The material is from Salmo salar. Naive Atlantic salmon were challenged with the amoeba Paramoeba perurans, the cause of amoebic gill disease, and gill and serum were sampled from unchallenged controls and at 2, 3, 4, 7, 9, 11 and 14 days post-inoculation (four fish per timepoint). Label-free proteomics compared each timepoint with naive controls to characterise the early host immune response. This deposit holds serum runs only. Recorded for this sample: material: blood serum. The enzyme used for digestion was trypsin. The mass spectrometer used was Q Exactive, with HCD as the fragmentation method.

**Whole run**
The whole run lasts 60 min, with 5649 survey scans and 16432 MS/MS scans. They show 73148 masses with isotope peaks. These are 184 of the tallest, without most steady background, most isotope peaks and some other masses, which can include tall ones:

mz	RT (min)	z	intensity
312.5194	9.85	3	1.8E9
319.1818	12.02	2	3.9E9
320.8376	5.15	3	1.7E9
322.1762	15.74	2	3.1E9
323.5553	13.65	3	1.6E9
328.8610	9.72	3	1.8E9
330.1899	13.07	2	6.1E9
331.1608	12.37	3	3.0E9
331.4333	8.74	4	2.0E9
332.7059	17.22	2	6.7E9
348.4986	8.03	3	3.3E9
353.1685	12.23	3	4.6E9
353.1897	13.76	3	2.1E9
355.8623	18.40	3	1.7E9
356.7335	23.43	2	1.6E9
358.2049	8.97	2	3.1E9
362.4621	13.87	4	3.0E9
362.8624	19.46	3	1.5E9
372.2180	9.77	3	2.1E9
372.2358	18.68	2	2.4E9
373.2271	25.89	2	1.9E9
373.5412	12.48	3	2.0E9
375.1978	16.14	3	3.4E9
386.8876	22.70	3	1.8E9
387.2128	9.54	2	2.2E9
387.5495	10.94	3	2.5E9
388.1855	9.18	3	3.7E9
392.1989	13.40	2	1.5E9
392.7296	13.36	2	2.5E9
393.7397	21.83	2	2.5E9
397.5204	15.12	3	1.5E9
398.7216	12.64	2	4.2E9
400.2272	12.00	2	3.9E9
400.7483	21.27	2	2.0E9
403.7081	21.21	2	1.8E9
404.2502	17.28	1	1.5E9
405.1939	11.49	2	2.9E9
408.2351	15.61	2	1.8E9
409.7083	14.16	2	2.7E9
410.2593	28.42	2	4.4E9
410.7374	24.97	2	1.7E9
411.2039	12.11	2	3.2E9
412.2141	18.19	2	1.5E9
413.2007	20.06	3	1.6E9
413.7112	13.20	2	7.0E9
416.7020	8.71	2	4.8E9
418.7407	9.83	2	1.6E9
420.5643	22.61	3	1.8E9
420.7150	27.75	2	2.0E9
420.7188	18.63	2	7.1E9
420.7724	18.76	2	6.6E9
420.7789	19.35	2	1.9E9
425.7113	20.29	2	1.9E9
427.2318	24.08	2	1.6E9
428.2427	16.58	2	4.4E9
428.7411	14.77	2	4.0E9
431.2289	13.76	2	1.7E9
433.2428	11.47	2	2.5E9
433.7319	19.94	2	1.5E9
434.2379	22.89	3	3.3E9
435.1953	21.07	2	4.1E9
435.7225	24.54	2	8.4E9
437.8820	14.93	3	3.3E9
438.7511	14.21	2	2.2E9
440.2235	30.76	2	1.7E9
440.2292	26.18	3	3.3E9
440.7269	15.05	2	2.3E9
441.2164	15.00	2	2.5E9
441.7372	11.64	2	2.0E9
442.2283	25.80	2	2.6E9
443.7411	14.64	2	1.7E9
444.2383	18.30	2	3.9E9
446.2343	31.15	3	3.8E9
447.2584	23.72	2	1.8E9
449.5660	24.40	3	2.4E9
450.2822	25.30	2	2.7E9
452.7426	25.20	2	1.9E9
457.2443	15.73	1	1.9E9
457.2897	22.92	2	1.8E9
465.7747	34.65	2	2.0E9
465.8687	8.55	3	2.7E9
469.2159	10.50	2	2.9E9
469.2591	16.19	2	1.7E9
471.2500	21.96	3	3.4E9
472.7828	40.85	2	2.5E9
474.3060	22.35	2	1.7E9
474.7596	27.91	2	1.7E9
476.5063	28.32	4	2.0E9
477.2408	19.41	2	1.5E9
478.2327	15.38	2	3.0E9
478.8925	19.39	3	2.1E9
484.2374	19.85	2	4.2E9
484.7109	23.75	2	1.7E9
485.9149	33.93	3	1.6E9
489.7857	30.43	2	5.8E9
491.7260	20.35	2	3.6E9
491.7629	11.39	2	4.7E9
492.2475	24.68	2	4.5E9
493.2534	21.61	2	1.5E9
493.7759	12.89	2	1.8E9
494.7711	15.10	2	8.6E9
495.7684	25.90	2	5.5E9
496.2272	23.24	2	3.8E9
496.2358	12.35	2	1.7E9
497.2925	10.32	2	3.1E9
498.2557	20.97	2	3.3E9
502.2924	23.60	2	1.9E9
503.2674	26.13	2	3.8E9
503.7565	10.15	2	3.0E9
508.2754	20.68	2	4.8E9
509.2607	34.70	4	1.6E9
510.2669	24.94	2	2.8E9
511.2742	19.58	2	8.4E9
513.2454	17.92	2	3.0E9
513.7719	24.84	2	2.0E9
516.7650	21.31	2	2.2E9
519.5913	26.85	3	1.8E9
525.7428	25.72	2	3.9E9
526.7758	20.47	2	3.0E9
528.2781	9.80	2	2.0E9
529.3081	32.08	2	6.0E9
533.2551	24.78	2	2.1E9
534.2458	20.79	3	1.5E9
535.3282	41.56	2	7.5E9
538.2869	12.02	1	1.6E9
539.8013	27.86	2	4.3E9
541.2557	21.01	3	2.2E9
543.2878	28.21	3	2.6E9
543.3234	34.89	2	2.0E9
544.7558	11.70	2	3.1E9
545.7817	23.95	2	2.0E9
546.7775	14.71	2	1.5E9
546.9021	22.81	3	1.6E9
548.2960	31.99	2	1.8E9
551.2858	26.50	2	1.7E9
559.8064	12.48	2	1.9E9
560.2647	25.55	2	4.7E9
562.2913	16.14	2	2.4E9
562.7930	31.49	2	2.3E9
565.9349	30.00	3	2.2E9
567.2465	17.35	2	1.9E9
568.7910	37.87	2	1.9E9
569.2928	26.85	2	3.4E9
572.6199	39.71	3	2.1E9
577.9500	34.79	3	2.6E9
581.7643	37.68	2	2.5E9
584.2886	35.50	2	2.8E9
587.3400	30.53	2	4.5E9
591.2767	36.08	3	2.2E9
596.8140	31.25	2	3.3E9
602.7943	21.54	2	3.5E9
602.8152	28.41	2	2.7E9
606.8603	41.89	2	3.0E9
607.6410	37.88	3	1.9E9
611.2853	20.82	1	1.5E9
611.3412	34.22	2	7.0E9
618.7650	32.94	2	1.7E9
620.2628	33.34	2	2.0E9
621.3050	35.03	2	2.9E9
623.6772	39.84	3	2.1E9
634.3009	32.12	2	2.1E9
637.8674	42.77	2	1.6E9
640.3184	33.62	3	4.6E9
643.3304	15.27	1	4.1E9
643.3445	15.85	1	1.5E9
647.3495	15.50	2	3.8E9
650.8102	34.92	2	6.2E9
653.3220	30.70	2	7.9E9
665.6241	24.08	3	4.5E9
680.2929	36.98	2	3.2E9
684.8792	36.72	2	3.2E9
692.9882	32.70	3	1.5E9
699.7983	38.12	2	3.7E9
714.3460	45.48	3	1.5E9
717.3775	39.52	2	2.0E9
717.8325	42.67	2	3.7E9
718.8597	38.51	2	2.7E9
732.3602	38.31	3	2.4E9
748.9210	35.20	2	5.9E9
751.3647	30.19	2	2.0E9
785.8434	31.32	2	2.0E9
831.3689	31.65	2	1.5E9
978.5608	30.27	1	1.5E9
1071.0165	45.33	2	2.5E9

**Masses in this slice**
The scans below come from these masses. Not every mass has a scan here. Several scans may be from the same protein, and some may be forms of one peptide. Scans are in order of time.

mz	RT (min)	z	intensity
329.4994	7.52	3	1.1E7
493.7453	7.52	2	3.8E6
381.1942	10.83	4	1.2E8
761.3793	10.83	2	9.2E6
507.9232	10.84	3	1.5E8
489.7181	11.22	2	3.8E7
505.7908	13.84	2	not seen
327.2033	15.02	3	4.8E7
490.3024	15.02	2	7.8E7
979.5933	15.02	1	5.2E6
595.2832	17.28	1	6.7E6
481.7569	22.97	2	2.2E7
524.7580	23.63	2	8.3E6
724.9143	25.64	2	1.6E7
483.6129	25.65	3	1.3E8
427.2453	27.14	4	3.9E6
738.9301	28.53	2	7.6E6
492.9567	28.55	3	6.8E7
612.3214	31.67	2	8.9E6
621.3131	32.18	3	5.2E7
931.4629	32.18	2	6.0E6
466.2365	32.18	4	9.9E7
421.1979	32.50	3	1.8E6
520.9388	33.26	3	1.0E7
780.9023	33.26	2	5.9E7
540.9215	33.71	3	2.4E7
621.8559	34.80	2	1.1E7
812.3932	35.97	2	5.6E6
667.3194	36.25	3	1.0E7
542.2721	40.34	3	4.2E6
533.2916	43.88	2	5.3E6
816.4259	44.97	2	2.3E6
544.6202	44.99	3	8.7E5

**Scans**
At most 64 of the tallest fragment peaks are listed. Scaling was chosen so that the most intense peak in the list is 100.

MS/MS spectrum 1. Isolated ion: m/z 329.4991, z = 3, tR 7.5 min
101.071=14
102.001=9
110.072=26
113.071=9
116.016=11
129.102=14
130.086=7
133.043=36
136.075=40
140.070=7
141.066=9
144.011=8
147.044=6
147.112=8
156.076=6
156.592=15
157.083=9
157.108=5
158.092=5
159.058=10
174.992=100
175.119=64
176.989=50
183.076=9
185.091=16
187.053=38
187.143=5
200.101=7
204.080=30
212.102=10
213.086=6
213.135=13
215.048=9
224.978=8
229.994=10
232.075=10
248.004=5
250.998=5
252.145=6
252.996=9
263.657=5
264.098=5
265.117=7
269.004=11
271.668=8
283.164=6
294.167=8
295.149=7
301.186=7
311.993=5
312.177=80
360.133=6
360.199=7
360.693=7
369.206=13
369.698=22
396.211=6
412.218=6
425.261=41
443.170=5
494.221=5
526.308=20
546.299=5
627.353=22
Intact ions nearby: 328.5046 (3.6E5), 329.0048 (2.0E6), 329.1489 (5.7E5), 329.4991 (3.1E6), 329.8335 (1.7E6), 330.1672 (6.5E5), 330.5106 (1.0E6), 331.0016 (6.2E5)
Explained peaks:
312.177  y2
175.119  y1
425.261  y3
133.043  a1
204.080  a2
110.072  Imm-H
627.353  y5
369.698  y6-NH3^2+
526.308  y4
156.592  y2^2+
101.071  Imm-Q
369.206  y6-H2O^2+
213.135  y3^2+
232.075  b2
294.167  y2-H2O
200.101  int. AQ
295.149  y2-NH3
360.133  b3
263.657  y4^2+
158.092  y1-NH3
443.170  b4-H2O
157.108  y1-H2O
Top candidate: C[+57.0215]AQTTIHR - 99%
From: Properdin-like (LOC106572045, A0A1S3MDI6)

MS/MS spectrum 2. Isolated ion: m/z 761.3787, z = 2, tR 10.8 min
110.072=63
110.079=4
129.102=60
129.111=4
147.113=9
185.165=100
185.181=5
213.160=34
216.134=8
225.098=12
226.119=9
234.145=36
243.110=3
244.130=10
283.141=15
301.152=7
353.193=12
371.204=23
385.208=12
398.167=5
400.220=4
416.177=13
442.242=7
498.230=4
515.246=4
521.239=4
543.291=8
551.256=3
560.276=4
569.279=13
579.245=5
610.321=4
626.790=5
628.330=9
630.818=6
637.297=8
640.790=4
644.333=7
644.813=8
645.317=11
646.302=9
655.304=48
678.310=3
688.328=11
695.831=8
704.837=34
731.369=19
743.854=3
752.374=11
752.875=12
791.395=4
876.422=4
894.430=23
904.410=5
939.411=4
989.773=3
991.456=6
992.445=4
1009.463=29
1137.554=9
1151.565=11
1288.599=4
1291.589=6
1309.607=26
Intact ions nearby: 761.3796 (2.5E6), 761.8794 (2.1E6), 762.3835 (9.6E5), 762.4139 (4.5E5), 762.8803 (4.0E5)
Explained peaks:
185.165  a2
110.072  Imm-H
129.102  y1-H2O
655.304  y12^2+
234.145  y2
213.160  b2
704.837  y13^2+
1009.463  y9
1309.607  y12
371.204  y3
894.430  y8
731.369  y7
416.177  int. GDKD
569.279  y10^2+
752.875  p-NH3^2+
225.098  int. HS
385.208  b4
353.193  y3-H2O
752.374  p-H2O^2+
688.328  b13^2+
645.317  b12^2+ isotope
1151.565  b11
244.130  int. DK
628.330  b6
646.302  y12-H2O^2+
147.113  y1
1137.554  y10
644.813  b12^2+
216.134  y2-H2O
695.831  y13-H2O^2+
543.291  y5
644.333  y6
442.242  y4
301.152  int. GDK
1291.589  y12-H2O
991.456  y9-H2O
626.790  y11^2+
791.395  b7
876.422  y8-H2O
560.276  y10-H2O^2+
610.321  b6-H2O
400.220  int. VGDK
Top candidate: IVGDKDYSTTAHSK - 99%
From: L-lactate dehydrogenase (LOC106573043, A0A1S3MJX7)

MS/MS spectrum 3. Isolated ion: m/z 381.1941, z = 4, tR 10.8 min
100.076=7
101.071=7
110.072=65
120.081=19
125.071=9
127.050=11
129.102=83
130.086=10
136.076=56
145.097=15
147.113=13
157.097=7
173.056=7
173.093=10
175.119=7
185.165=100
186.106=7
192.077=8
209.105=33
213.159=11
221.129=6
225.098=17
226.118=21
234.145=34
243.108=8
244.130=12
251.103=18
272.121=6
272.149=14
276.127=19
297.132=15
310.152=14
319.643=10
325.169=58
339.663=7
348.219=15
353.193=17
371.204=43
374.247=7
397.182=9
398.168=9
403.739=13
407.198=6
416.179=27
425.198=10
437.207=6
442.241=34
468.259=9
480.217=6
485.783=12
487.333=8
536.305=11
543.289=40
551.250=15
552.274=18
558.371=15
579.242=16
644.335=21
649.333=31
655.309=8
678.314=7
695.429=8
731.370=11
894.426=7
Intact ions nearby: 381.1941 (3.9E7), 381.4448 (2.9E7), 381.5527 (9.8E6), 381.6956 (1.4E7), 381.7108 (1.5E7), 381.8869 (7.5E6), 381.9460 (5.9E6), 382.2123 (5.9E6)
Same neutral mass as scan 2, at another charge and at about the same time. Recurring here: scan 2's y2, y3, y4, y5, y6, y7, y8 and y12^2+.
Explained peaks:
185.165  a2
129.102  y1-H2O
110.072  Imm-H
136.076  Imm-Y
371.204  y3
543.289  y5
442.241  y4
234.145  y2
209.105  int. AH
416.179  int. GDKD
644.335  y6
251.103  int. YS
225.098  int. HS
353.193  y3-H2O
145.097  int. TA-CO
310.152  int. TAH
272.149  y5^2+
147.113  y1
244.130  int. DK
731.370  y7
213.159  b2
173.093  int. TA
130.086  y1-NH3
397.182  int. TAHS
655.309  y12^2+
894.426  y8
157.097  int. VG
173.056  int. GD
186.106  y3^2+
437.207  y12^3+
Top candidate: IVGDKDYSTTAHSK - 99%
From: L-lactate dehydrogenase (LOC106573043, A0A1S3MJX7)

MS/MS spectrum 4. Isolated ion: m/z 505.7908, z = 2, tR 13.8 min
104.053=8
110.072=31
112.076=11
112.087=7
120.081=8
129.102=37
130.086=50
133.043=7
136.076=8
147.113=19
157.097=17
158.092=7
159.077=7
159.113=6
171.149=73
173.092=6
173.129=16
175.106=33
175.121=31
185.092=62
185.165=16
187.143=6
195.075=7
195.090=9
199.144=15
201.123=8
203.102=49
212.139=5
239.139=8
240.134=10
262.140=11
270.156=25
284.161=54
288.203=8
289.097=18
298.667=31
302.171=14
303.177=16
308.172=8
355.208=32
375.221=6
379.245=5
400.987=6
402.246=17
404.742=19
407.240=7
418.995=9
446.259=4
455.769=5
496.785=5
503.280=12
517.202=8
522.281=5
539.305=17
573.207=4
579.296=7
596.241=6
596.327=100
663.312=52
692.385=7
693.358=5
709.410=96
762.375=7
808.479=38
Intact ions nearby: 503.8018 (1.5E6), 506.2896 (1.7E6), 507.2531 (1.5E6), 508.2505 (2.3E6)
Explained peaks:
596.327  y5
709.410  y6
185.092  b2-H2O
284.161  b3-H2O
203.102  b2
808.479  y7
175.106  a2
355.208  y6^2+
175.121  y1
110.072  Imm-H
298.667  y5^2+
270.156  y4^2+
404.742  y7^2+
539.305  y4
402.246  y3
173.129  int. TV-CO
303.177  y2
302.171  b3
308.172  int. LGH
201.123  int. TV
407.240  int. VLGH
579.296  y5-NH3
112.087  Imm-R-NH3
692.385  y6-NH3
158.092  y1-NH3
496.785  p-H2O^2+
522.281  y4-NH3
446.259  y8-H2O^2+
Top candidate: TTVLGHVQR - 99%
From: a variant or close relative of ATP-dependent 6-phosphofructokinase (pfkmb, A0A1S3LCK1)

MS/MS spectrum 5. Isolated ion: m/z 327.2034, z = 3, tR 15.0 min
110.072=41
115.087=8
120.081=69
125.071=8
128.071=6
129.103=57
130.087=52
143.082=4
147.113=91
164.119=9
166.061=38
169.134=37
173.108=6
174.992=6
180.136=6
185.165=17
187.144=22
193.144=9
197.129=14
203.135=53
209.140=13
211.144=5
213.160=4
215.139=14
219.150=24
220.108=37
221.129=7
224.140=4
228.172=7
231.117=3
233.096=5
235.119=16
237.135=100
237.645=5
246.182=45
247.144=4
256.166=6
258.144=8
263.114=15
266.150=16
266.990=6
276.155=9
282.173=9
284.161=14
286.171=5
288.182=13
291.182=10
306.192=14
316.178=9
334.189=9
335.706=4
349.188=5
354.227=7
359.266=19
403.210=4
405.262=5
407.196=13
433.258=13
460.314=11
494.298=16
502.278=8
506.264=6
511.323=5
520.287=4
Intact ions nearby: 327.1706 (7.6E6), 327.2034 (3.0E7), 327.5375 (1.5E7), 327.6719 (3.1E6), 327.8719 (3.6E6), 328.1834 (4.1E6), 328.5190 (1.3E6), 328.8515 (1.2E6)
Explained peaks:
237.135  b2
147.113  y1
129.103  y1-H2O
130.087  y1-NH3
246.182  y2
110.072  Imm-H
359.266  y3
266.150  int. PVS-H2O
284.161  int. PVS
306.192  a3
433.258  b4
209.140  a2
460.314  y4
334.189  b3
316.178  b3-H2O
502.278  b5-H2O
228.172  y2-H2O
180.136  y3^2+
405.262  a4
520.287  b5
Top candidate: VHPVSTLVK - 99%
From: L-lactate dehydrogenase (LOC106573043, A0A1S3MJX7)

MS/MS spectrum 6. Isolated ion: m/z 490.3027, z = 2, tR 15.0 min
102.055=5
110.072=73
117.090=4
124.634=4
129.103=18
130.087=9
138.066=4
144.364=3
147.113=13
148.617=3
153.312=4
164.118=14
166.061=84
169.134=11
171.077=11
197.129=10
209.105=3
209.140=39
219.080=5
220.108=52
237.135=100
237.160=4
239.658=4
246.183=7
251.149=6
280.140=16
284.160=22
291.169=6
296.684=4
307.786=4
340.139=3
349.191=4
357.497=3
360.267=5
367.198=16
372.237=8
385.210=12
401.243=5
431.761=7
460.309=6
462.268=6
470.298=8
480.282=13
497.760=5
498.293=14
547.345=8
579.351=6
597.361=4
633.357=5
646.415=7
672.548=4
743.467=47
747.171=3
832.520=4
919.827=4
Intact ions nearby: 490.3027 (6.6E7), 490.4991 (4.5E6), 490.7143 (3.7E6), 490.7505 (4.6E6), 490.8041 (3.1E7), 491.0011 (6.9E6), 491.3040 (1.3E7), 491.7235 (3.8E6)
The same neutral mass as scan 5, in a different charge state and at about the same time. Recurring here: scan 5's b2, y1, y2 and y4.
Explained peaks:
237.135  b2
110.072  Imm-H
743.467  y7
209.140  a2
284.160  int. PVS
129.103  y1-H2O
498.293  int. PVSTL
147.113  y1
385.210  int. PVST
169.134  int. PV-CO
197.129  int. PV
130.087  y1-NH3
547.345  y5
372.237  y7^2+
246.183  y2
646.415  y6
431.761  y8-H2O^2+
460.309  y4
401.243  int. VSTL
597.361  int. PVSTLV
Top candidate: VHPVSTLVK - 99%
From: L-lactate dehydrogenase (LOC106573043, A0A1S3MJX7)

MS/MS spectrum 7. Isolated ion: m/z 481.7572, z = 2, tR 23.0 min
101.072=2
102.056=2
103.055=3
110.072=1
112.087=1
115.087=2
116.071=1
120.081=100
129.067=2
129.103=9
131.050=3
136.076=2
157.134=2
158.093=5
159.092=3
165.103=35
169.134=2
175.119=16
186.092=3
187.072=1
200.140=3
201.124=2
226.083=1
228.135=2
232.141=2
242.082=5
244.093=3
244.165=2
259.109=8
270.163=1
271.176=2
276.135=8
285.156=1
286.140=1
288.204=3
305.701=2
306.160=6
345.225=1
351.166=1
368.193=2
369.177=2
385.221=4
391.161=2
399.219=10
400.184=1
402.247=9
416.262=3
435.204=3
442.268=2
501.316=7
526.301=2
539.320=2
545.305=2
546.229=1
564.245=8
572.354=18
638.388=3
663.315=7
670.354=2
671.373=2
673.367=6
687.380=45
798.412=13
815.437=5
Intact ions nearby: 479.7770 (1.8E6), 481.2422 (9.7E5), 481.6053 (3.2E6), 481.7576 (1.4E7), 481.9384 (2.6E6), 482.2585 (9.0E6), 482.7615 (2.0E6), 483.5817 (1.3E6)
Explained peaks:
120.081  Imm-F
687.380  y6
572.354  y5
175.119  y1
798.412  y7-NH3
399.219  y7-H2O^2+
402.247  y3
276.135  b2
259.109  b2-NH3
501.316  y4
815.437  y7
158.093  y1-NH3
385.221  y3-NH3
288.204  y2
200.140  int. NL-CO
244.093  int. QD
228.135  int. NL
391.161  b3
101.072  Imm-Q
271.176  y2-NH3
670.354  y6-NH3
187.072  int. DA
286.140  int. DAV
112.087  Imm-R-NH3
400.184  int. DAVN
285.156  int. AVN
Top candidate: FQDAVNLR - 99%
From: ATP-dependent 6-phosphofructokinase (pfkmb, A0A1S3LCK1)

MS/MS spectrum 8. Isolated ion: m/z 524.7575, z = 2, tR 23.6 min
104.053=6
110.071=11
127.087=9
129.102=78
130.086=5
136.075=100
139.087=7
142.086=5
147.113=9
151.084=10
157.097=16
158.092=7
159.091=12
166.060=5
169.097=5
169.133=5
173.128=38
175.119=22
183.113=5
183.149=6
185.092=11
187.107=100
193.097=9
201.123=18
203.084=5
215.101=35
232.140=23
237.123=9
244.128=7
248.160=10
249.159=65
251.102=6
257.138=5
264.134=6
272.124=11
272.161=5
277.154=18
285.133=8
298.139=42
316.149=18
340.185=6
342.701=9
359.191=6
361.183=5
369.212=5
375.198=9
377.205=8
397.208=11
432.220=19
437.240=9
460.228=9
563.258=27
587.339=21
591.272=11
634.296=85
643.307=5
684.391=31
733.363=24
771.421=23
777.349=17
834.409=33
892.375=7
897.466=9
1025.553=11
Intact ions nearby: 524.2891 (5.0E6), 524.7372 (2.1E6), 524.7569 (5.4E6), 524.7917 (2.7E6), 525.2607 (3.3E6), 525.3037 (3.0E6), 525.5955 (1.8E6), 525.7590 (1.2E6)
Explained peaks:
187.107  a2
634.296  y6
298.139  b3-H2O
215.101  b2
834.409  y8
563.258  y5
733.363  y7
232.140  y2
175.119  y1
432.220  y4
316.149  b3
397.208  b4-H2O
158.092  y1-NH3
104.053  Imm-M
272.161  int. TVA
361.183  y3
Top candidate: DVTVAMAEGR - 99%
From: ATP-dependent 6-phosphofructokinase (pfkmb, A0A1S3LCK1)
Another precursor seems to contribute: LYSPPIETK (2+, m/z 524.29): y1 147.113, y2 248.160, b2 277.154, y3 377.205, y5 587.339, y6 684.391, y7 771.421

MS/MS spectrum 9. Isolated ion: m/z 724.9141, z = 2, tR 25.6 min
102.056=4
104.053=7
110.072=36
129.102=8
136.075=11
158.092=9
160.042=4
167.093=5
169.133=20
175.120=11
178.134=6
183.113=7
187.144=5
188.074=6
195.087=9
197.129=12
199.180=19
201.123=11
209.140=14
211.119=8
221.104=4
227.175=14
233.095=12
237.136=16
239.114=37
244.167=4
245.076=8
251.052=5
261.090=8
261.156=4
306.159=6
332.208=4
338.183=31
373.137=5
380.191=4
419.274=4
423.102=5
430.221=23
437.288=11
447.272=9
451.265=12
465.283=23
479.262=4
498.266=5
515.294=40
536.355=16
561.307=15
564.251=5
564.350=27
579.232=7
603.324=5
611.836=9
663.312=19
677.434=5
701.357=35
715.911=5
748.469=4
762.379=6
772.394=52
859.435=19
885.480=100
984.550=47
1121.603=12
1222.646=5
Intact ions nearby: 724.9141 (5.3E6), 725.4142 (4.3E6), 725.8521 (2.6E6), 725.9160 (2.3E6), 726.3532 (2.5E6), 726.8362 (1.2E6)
Explained peaks:
885.480  y9
772.394  y8
984.550  y10
515.294  y5
239.114  int. TH
110.072  Imm-H
701.357  y7
338.183  int. THV
564.350  b5
465.283  b4
169.133  int. PV-CO
199.180  a2
536.355  a5
237.136  int. HV
561.307  y11^2+
227.175  b2
209.140  int. HV-CO
197.129  int. PV
451.265  int. ITHV
1121.603  y11
175.120  y1
437.288  a4
611.836  y12^2+
447.272  b4-H2O
158.092  y1-NH3
211.119  int. TH-CO
1222.646  y12
498.266  y5-NH3
603.324  y12-NH3^2+
677.434  b6
715.911  p-H2O^2+
748.469  b7
102.056  Imm-E
221.104  int. TH-H2O
Top candidate: LITHVLAGEPVGSR - 99%
From: L-lactate dehydrogenase (LOC106573043, A0A1S3MJX7)

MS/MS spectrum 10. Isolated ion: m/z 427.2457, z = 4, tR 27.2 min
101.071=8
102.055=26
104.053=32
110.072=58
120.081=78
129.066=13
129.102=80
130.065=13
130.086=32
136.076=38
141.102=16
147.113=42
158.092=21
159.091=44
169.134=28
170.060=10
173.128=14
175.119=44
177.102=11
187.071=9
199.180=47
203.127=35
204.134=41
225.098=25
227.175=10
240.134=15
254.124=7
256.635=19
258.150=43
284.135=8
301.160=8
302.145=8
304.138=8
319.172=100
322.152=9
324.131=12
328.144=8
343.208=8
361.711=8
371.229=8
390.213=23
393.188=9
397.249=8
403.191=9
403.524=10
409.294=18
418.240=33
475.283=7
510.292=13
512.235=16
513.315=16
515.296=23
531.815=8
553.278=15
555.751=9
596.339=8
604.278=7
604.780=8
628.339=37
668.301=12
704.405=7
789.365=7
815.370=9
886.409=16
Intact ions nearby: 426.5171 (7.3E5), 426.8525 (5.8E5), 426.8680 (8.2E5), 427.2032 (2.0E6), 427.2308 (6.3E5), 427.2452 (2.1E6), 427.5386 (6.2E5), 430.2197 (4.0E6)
Explained peaks:
319.172  y3
110.072  Imm-H
175.119  y1
418.240  y4
102.055  a1
515.296  y5
158.092  y1-NH3
240.134  b2-H2O
302.145  y3-NH3
301.160  y3-H2O
531.815  b10^2+
596.339  b11^2+
361.711  b6^2+
371.229  b3
704.405  b6-H2O
Top candidate: EKLITHVLAGEPVGSR - 99%
From: L-lactate dehydrogenase (LOC106573043, A0A1S3MJX7)

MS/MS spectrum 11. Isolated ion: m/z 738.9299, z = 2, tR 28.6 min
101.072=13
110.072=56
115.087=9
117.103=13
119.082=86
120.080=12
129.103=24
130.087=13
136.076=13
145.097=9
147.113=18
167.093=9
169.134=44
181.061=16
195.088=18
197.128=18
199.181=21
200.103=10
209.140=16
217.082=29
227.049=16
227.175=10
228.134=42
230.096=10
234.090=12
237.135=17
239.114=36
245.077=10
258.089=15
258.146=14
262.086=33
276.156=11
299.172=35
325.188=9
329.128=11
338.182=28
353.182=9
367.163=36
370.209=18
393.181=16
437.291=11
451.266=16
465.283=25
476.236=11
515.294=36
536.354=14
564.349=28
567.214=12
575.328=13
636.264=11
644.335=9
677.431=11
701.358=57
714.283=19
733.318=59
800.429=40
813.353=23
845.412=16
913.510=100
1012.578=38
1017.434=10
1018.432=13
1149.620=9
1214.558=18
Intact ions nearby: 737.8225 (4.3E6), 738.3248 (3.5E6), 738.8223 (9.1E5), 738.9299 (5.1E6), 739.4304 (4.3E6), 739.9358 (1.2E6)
Explained peaks:
913.510  y9
701.358  y7
110.072  Imm-H
800.429  y8
1012.578  y10
515.294  y5
338.182  int. THV
564.349  b5
465.283  b4
199.181  a2
451.266  int. ITHV
536.354  a5
575.328  y11^2+
677.431  b6
227.175  b2
644.335  y6
Top candidate: LITHVLVGEPVGSR - 99%
From: a variant or close relative of L-lactate dehydrogenase (LOC106573043, A0A1S3MJX7)

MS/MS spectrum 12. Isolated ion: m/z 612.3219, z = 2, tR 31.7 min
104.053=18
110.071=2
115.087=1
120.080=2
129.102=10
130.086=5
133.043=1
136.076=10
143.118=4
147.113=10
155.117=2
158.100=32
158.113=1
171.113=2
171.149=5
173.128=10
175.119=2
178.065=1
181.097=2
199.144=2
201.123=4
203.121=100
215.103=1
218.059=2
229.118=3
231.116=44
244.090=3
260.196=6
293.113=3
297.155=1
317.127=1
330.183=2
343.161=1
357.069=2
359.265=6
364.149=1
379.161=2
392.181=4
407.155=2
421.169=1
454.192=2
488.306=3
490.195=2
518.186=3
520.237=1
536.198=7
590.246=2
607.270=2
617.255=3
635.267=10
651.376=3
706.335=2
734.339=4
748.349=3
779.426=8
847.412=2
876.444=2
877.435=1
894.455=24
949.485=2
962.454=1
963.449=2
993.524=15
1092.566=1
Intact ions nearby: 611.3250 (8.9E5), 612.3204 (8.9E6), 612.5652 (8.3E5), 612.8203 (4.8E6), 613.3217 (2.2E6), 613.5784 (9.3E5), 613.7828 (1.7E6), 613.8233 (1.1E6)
Explained peaks:
203.121  a2
231.116  b2
894.455  y8
104.053  Imm-M
993.524  y9
129.102  y1-H2O
136.076  Imm-Y
147.113  y1
779.426  y7
359.265  y3
260.196  y2
130.086  y1-NH3
171.149  int. VV-CO
201.123  int. EV-CO
392.181  int. YEV
651.376  y5
244.090  int. DGA
488.306  y4
293.113  int. YE
229.118  int. EV
407.155  int. DGAY
876.444  y8-H2O
330.183  b3
199.144  int. VV
364.149  int. AYE
343.161  int. VDGA
877.435  y8-NH3
421.169  int. GAYE
215.103  int. VD
Top candidate: MVVDGAYEVIK - 99%
From: L-lactate dehydrogenase (LOC106573043, A0A1S3MJX7)

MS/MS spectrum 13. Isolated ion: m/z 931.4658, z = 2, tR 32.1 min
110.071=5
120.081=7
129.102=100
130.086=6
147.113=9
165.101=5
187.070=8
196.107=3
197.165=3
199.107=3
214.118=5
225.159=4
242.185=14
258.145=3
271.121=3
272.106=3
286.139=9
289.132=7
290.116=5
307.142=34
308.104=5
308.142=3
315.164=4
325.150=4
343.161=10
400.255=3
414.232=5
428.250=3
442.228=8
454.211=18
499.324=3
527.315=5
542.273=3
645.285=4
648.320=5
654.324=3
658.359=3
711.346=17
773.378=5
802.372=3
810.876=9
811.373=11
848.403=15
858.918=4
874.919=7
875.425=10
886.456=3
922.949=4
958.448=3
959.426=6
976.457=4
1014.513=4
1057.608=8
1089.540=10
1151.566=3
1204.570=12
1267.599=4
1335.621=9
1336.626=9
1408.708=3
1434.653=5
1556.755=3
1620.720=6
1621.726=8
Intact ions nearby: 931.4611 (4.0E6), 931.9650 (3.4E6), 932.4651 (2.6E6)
Explained peaks:
129.102  y1-H2O
307.142  y2
454.211  y3
711.346  y6
848.403  y7
242.185  b2
1204.570  y10
811.373  y14^2+ isotope
875.425  y15^2+ isotope
1089.540  y9
147.113  y1
286.139  int. GEV
1336.626  y11 isotope
810.876  y14^2+
1335.621  y11
187.070  int. GE
1621.726  y14 isotope
289.132  y2-H2O
120.081  Imm-F
874.919  y15^2+
1620.720  y14
130.086  y1-NH3
959.426  y8-NH3
648.320  b12^2+
110.071  Imm-H
414.232  int. KGEV
290.116  y2-NH3
527.315  b5
308.104  int. FC[+57.0215]
773.378  b7
1434.653  y12
315.164  int. KGE
1014.513  b9
976.457  y8
225.159  b2-NH3
922.949  p-NH3^2+
428.250  b4
499.324  a5
258.145  int. GSL
958.448  y8-H2O
1151.566  b10
658.359  b6
654.324  y5
886.456  b8
802.372  y14-NH3^2+
1408.708  b13
400.255  a4
Top candidate: LKGEVMDLQHGSLFC[+57.0215]K - 99%
From: L-lactate dehydrogenase (LOC106573043, A0A1S3MJX7)

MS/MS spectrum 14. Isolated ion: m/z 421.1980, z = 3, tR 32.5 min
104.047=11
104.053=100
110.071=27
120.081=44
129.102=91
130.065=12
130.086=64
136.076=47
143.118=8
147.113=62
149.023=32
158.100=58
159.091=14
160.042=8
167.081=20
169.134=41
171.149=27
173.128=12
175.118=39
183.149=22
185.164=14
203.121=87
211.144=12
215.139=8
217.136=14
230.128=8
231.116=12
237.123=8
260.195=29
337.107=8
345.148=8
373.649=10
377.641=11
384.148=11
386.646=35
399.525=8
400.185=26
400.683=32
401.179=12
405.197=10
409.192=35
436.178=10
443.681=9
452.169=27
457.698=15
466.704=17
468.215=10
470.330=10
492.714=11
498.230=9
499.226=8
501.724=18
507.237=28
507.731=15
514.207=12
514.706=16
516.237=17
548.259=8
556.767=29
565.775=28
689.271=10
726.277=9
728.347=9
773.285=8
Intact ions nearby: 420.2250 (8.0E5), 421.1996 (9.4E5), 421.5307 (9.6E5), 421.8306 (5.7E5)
Compared with scan 12, the neutral mass is about 37.94 Da heavier. Shared peaks include that scan's b2, y1 and y2.
Explained peaks:
104.053  Imm-M
129.102  y1-H2O
203.121  a2
130.086  y1-NH3
147.113  y1
136.076  Imm-Y
409.192  y7^2+
400.683  y7-NH3^2+
556.767  y10-H2O^2+
260.195  y2
507.237  y9-H2O^2+
565.775  y10^2+
400.185  y7-H2O^2+
516.237  y9^2+
466.704  y8^2+
507.731  y9-NH3^2+
457.698  y8-H2O^2+
231.116  b2
Top candidate: MVVDGAYEVIK and a calcium ion in place of two protons (+37.947 Da), position not fixed by the fragments - 90%
From: L-lactate dehydrogenase (LOC106573043, A0A1S3MJX7)

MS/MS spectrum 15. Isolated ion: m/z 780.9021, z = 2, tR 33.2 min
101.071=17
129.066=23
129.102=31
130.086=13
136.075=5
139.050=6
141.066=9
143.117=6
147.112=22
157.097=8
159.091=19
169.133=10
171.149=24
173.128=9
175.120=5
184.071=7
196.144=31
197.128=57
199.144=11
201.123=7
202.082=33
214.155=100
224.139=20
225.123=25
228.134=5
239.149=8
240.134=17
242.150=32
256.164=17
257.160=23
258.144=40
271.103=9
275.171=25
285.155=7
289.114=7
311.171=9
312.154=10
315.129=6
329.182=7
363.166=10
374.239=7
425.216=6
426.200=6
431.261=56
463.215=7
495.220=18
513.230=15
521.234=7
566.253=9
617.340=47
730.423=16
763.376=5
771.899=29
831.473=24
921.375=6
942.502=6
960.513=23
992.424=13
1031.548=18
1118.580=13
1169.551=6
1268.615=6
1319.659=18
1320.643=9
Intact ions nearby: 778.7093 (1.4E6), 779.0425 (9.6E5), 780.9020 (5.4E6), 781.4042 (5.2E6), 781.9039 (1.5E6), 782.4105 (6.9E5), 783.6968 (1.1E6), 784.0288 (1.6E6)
Explained peaks:
214.155  a2
431.261  y4
617.340  y5
258.144  y2-NH3
202.082  int. SN
242.150  b2
129.102  y1-H2O
771.899  p-H2O^2+
275.171  y2
225.123  b2-NH3
831.473  y7
960.513  y8
257.160  y2-H2O
147.112  y1
224.139  b2-H2O
159.091  Imm-W
1319.659  y12
1031.548  y9
101.071  a1
730.423  y6
513.230  b5-NH3
1118.580  y10
130.086  y1-NH3
312.154  b3-NH3
311.171  b3-H2O
173.128  int. LS-CO
271.103  int. SNS-H2O
157.097  int. GV
374.239  y3
184.071  int. SN-H2O
289.114  int. SNS
201.123  int. LS
329.182  b3
285.155  int. GVQ
1268.615  b12-H2O
426.200  b4-NH3
942.502  y8-H2O
425.216  b4-H2O
1169.551  b11-H2O
228.134  int. VQ
Top candidate: QLSNSAETLWGVQK - 99%
From: L-lactate dehydrogenase (LOC106573043, A0A1S3MJX7)

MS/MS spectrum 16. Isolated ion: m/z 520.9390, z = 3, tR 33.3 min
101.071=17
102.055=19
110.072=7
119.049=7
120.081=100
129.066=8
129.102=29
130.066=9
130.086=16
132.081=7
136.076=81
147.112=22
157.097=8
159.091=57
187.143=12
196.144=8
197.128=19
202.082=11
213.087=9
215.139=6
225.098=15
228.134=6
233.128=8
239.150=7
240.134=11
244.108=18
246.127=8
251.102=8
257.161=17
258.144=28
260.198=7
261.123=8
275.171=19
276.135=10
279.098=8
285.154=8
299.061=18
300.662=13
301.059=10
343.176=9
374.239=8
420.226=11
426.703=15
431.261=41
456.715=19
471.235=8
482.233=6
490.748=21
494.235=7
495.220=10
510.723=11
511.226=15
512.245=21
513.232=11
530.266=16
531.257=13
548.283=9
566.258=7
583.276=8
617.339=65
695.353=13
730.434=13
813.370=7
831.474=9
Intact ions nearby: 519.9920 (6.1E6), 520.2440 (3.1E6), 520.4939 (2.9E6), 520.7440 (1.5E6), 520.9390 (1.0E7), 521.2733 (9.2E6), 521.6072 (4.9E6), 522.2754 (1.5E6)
The same neutral mass as scan 15, in a different charge state and at about the same time. Recurring here: scan 15's y1, y2, y3, y4, y5 and y7.
Explained peaks:
617.339  y5
159.091  Imm-W
431.261  y4
129.102  y1-H2O
258.144  y2-NH3
147.112  y1
512.245  b5-H2O
102.055  Imm-E
275.171  y2
257.161  y2-H2O
101.071  a1
130.086  y1-NH3
300.662  y5-NH3^2+
513.232  b5-NH3
343.176  int. WGV
831.474  y7
285.154  int. GVQ
374.239  y3
471.235  int. WGVQ
583.276  b6-H2O
813.370  b8-H2O
Top candidate: QLSNSAETLWGVQK - 99%
From: L-lactate dehydrogenase (LOC106573043, A0A1S3MJX7)
Another precursor seems to contribute: SHKEPYYDYAGAFQC[+57.0215]LK (4+, m/z 519.99): b2 225.098, y2 260.198, y3 420.226, b4 482.233, y4 548.283, y5 695.353

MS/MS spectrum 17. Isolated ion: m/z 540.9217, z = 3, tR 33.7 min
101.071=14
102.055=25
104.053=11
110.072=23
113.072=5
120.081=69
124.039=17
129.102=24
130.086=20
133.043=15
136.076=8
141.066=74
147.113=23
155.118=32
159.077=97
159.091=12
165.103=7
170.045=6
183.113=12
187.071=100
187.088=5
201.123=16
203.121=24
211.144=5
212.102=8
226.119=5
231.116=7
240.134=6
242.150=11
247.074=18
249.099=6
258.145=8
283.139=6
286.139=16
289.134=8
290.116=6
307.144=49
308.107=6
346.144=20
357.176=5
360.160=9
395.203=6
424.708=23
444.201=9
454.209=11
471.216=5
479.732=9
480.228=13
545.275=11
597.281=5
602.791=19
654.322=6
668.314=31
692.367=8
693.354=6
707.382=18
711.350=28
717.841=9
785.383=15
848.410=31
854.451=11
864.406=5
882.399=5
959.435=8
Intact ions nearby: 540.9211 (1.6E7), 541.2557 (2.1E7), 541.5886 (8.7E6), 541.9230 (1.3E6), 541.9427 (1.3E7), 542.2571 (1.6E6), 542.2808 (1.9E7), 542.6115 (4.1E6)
Compared with scan 13, the neutral mass is about 241.17 Da lighter. Shared peaks include scan 13's y1, y2, y3, y5, y6 and y7. Shifted by that mass: that scan's b4 to 187.071 (b2 here), b5 to 286.139 (b3 here).
Explained peaks:
187.071  b2
159.077  a2
120.081  Imm-F
307.144  y2
668.314  y11^2+
848.410  y7
711.350  y6
102.055  Imm-E
203.121  int. VM-CO
129.102  y1-H2O
147.113  y1
110.072  Imm-H
424.708  y7^2+
346.144  int. VMD
130.086  y1-NH3
602.791  y10^2+
247.074  int. MD
201.123  int. SL
286.139  b3
133.043  Imm-C(cam)
101.071  Imm-Q
480.228  y8-NH3^2+
183.113  int. SL-H2O
545.275  y9^2+
454.209  y3
242.150  int. LQ
104.053  Imm-M
717.841  y12^2+
479.732  y8-H2O^2+
360.160  int. EVM
959.435  y8-NH3
289.134  y2-H2O
258.145  a3
231.116  int. VM
654.322  y5
290.116  y2-NH3
395.203  int. HGSL
308.107  int. FC[+57.0215]
357.176  int. DLQ
Top candidate: GEVMDLQHGSLFC[+57.0215]K - 99%
From: L-lactate dehydrogenase (LOC106573043, A0A1S3MJX7)

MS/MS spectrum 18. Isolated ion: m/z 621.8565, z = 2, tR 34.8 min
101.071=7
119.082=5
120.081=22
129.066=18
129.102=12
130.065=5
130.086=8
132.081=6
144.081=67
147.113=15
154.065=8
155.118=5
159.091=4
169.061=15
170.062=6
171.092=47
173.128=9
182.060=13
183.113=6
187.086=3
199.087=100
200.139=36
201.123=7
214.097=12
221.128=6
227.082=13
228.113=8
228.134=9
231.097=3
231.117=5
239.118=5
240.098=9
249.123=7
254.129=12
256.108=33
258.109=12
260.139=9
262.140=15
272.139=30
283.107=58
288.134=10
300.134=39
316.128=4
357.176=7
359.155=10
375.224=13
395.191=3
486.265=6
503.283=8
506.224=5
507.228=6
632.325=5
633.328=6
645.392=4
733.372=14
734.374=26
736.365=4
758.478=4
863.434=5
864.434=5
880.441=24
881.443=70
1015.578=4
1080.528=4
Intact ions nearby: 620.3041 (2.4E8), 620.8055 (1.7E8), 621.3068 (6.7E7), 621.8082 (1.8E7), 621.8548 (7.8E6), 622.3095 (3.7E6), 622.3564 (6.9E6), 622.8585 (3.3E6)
Explained peaks:
200.139  a2
147.113  y1
129.102  y1-H2O
228.134  b2
130.086  y1-NH3
357.176  b3
101.071  Imm-Q
201.123  y2-NH3
645.392  y6
1015.578  y9
758.478  y7
Top candidate: NIEQISLNIAK - 90%
From: ATP-dependent 6-phosphofructokinase (pfkmb, A0A1S3LCK1)

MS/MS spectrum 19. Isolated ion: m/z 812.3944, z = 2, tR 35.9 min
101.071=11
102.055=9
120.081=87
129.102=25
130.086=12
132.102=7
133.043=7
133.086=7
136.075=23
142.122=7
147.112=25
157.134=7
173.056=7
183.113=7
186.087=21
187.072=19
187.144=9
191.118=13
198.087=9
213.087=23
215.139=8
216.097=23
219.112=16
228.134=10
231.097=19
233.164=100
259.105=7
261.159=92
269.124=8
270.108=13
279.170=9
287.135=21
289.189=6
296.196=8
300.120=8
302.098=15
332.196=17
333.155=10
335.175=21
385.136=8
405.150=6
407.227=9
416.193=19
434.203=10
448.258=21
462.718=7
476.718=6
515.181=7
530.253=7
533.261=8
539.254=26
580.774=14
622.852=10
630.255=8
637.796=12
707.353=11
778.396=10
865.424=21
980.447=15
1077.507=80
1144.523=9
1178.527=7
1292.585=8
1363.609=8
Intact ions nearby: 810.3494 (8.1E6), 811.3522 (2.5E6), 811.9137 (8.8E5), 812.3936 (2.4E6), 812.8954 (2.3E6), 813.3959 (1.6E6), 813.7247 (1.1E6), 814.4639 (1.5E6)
Explained peaks:
233.164  a2
261.159  b2
120.081  Imm-F
1077.507  y10
539.254  y10^2+
147.112  y1
129.102  y1-H2O
213.087  int. PD
216.097  int. NT
865.424  y8
335.175  y3
448.258  y4
186.087  int. AN
287.135  int. ANT
332.196  b3
219.112  int. FA
980.447  y9
580.774  y11-H2O^2+
191.118  int. FA-CO
130.086  y1-NH3
637.796  y12-H2O^2+
707.353  y6
434.203  int. FANT
333.155  int. FAN
778.396  y7
198.087  int. NT-H2O
1363.609  y13
269.124  int. ANT-H2O
630.255  int. PDSAC[+57.0215]V
1292.585  y12
300.120  int. PDS
133.043  Imm-C(cam)
530.253  b5-NH3
Top candidate: IFANTPDSAC[+57.0215]VLGMK - 99%
From: ATP-dependent 6-phosphofructokinase (pfkmb, A0A1S3LCK1)

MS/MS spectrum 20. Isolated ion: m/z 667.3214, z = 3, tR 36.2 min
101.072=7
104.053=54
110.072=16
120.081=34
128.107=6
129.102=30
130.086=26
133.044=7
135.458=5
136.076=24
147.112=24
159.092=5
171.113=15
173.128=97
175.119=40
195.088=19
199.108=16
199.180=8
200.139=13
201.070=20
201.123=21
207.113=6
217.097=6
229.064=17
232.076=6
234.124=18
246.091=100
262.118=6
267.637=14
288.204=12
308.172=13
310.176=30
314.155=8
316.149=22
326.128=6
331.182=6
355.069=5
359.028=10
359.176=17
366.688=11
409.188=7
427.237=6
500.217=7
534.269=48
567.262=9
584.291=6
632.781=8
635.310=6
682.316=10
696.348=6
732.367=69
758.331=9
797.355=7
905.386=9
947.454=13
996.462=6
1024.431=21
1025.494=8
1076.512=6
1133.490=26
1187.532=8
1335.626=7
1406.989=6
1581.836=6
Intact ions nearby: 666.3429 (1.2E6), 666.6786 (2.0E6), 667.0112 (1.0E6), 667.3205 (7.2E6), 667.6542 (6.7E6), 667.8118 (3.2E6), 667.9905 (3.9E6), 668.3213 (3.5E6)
Explained peaks:
246.091  b2
732.367  y6
104.053  Imm-M
534.269  y4
175.119  y1
120.081  Imm-F
229.064  b2-NH3
359.176  b3
110.072  Imm-H
267.637  y4^2+
308.172  int. LGH
947.454  y9
366.688  y6^2+
101.072  Imm-Q
635.310  y5
331.182  a3
326.128  int. GHM
Top candidate: MNILGHMQQGGTPTPFDR - 90%
From: ATP-dependent 6-phosphofructokinase (pfkmb, A0A1S3LCK1)

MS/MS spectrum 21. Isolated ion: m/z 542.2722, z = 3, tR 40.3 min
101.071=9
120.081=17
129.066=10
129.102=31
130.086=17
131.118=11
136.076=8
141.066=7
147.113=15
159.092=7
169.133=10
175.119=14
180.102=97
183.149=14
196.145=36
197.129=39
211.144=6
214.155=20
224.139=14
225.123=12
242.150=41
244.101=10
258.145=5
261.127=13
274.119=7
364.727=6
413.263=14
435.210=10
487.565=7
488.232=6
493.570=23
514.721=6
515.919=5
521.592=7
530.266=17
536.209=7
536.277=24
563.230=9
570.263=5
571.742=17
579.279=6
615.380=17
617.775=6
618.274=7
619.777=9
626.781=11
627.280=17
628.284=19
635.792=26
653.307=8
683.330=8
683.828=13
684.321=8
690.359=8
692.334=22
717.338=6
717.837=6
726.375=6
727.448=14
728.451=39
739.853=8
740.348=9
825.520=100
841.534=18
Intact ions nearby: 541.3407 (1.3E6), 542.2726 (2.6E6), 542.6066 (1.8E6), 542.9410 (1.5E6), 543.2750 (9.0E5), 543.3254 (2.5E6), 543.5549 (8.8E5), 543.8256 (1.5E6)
Explained peaks:
242.150  b2
129.102  y1-H2O
635.792  y11^2+
536.277  p-H2O^3+
692.334  y12^2+
214.155  a2
130.086  y1-NH3
627.280  y11-NH3^2+
147.113  y1
224.139  b2-H2O
683.828  y12-NH3^2+
225.123  b2-NH3
626.781  y11-H2O^2+
740.348  y13-NH3^2+
101.071  a1
683.330  y12-H2O^2+
159.092  Imm-W
258.145  y2-NH3
570.263  y10-NH3^2+
Top candidate: QLINSAETLWGVQK with a calcium ion in place of two protons (+37.947 Da) (unlocalised) - 40%
From: a variant or close relative of L-lactate dehydrogenase (LOC106573043, A0A1S3MJX7), if the peptide is right

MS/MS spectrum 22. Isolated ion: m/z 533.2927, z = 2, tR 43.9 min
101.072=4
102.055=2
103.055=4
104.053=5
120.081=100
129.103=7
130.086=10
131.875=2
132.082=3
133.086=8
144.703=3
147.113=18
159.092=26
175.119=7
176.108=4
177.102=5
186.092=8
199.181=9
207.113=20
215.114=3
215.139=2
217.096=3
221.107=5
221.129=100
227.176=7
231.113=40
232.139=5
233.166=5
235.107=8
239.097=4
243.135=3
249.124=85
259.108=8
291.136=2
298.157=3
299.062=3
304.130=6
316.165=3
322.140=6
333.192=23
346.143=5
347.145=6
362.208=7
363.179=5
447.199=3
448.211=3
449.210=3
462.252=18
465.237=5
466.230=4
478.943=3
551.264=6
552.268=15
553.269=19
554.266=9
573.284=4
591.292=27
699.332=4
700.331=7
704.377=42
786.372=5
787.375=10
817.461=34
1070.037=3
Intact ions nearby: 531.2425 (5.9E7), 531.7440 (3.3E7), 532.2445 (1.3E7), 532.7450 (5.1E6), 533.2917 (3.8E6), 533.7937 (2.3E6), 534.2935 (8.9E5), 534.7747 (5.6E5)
Explained peaks:
120.081  Imm-F
221.129  a2
249.124  b2
704.377  y6
231.113  b2-H2O
817.461  y7
591.292  y5
462.252  y4
199.181  int. IL-CO
175.119  y1
362.208  b3
227.176  int. IL
232.139  y2
363.179  y3
104.053  Imm-M
573.284  y5-H2O
243.135  int. LE
215.114  y2-NH3
102.055  Imm-E
215.139  int. LE-CO
Top candidate: TFILEVMGR - 99%
From: ATP-dependent 6-phosphofructokinase (pfkmb, A0A1S3LCK1)

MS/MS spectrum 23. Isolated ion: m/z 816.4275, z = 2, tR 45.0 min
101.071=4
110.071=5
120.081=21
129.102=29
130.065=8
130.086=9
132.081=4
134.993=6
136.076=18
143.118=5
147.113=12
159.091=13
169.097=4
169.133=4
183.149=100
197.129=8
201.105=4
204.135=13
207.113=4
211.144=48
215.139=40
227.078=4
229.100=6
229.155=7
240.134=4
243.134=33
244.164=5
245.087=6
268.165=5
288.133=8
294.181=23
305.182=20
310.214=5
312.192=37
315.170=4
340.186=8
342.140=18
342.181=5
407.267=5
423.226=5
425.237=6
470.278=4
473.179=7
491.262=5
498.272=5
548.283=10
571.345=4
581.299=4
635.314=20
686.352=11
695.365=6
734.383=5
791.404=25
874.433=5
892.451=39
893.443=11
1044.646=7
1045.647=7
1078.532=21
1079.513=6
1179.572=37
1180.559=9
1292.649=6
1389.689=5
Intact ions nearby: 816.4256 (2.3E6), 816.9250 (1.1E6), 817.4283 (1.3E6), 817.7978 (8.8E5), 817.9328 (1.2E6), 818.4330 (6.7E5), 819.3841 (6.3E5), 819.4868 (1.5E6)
Explained peaks:
183.149  int. PI-CO
211.144  int. PI
215.139  a2
892.451  y9
1179.572  y11
312.192  a3
243.134  b2
129.102  y1-H2O
791.404  y8
1078.532  y10
635.314  y6
305.182  y3
204.135  y2
159.091  Imm-W
147.113  y1
686.352  y13-H2O^2+
548.283  y5
130.086  y1-NH3
340.186  b3
288.133  int. TW
695.365  y13^2+
874.433  y9-H2O
491.262  y4
734.383  y7
498.272  int. PITW
Top candidate: IEPITWTGVSGWTGK - 99%
From: a variant or close relative of ATP-dependent 6-phosphofructokinase (pfkmb, A0A1S3LCK1)

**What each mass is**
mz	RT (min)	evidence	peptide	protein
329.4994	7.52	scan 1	C[+57.0215]AQTTIHR	Properdin-like (A0A1S3MDI6)
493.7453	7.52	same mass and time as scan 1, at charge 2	C[+57.0215]AQTTIHR	Properdin-like (A0A1S3MDI6)
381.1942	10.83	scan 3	IVGDKDYSTTAHSK	L-lactate dehydrogenase (A0A1S3MJX7)
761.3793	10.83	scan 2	IVGDKDYSTTAHSK	L-lactate dehydrogenase (A0A1S3MJX7)
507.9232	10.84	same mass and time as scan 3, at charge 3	IVGDKDYSTTAHSK	L-lactate dehydrogenase (A0A1S3MJX7)
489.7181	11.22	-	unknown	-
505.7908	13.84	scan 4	TTVLGHVQR	a variant or close relative of pfkmb
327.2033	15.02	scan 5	VHPVSTLVK	L-lactate dehydrogenase (A0A1S3MJX7)
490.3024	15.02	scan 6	VHPVSTLVK	L-lactate dehydrogenase (A0A1S3MJX7)
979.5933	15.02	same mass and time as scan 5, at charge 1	VHPVSTLVK	L-lactate dehydrogenase (A0A1S3MJX7)
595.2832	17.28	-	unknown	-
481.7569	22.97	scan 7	FQDAVNLR	pfkmb
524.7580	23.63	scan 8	DVTVAMAEGR	pfkmb
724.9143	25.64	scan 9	LITHVLAGEPVGSR	L-lactate dehydrogenase (A0A1S3MJX7)
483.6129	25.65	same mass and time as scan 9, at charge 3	LITHVLAGEPVGSR	L-lactate dehydrogenase (A0A1S3MJX7)
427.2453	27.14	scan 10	EKLITHVLAGEPVGSR	L-lactate dehydrogenase (A0A1S3MJX7)
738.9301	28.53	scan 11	LITHVLVGEPVGSR	a variant or close relative of L-lactate dehydrogenase (A0A1S3MJX7)
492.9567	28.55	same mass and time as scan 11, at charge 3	LITHVLVGEPVGSR	a variant or close relative of L-lactate dehydrogenase (A0A1S3MJX7)
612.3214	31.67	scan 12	MVVDGAYEVIK	L-lactate dehydrogenase (A0A1S3MJX7)
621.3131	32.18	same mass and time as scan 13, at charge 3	LKGEVMDLQHGSLFC[+57.0215]K	L-lactate dehydrogenase (A0A1S3MJX7)
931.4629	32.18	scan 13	LKGEVMDLQHGSLFC[+57.0215]K	L-lactate dehydrogenase (A0A1S3MJX7)
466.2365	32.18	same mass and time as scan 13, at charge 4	LKGEVMDLQHGSLFC[+57.0215]K	L-lactate dehydrogenase (A0A1S3MJX7)
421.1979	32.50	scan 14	MVVDGAYEVIK and a calcium ion in place of two protons (+37.947 Da), position not fixed by the fragments	L-lactate dehydrogenase (A0A1S3MJX7)
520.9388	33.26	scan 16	QLSNSAETLWGVQK	L-lactate dehydrogenase (A0A1S3MJX7)
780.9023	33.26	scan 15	QLSNSAETLWGVQK	L-lactate dehydrogenase (A0A1S3MJX7)
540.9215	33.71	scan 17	GEVMDLQHGSLFC[+57.0215]K	L-lactate dehydrogenase (A0A1S3MJX7)
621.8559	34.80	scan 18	NIEQISLNIAK	pfkmb
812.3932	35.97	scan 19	IFANTPDSAC[+57.0215]VLGMK	pfkmb
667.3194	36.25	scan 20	MNILGHMQQGGTPTPFDR	pfkmb
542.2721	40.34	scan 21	QLINSAETLWGVQK with a calcium ion in place of two protons (+37.947 Da) (unlocalised) (only a guess)	a variant or close relative of L-lactate dehydrogenase (A0A1S3MJX7), if the peptide is right
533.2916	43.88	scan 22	TFILEVMGR	pfkmb
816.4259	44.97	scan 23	IEPITWTGVSGWTGK	a variant or close relative of pfkmb
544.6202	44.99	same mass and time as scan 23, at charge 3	IEPITWTGVSGWTGK	a variant or close relative of pfkmb

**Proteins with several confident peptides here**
- Scans 2, 3, 5, 6, 9, 10, 11, 12, 13, 14, 15, 16 and 17: 9 peptides of L-lactate dehydrogenase (LOC106573043, A0A1S3MJX7) or of its close relatives. Scan 21 may belong here too.
- Scans 4, 7, 8, 18, 19, 20, 22 and 23: 8 peptides of ATP-dependent 6-phosphofructokinase (pfkmb, A0A1S3LCK1) or of its close relatives.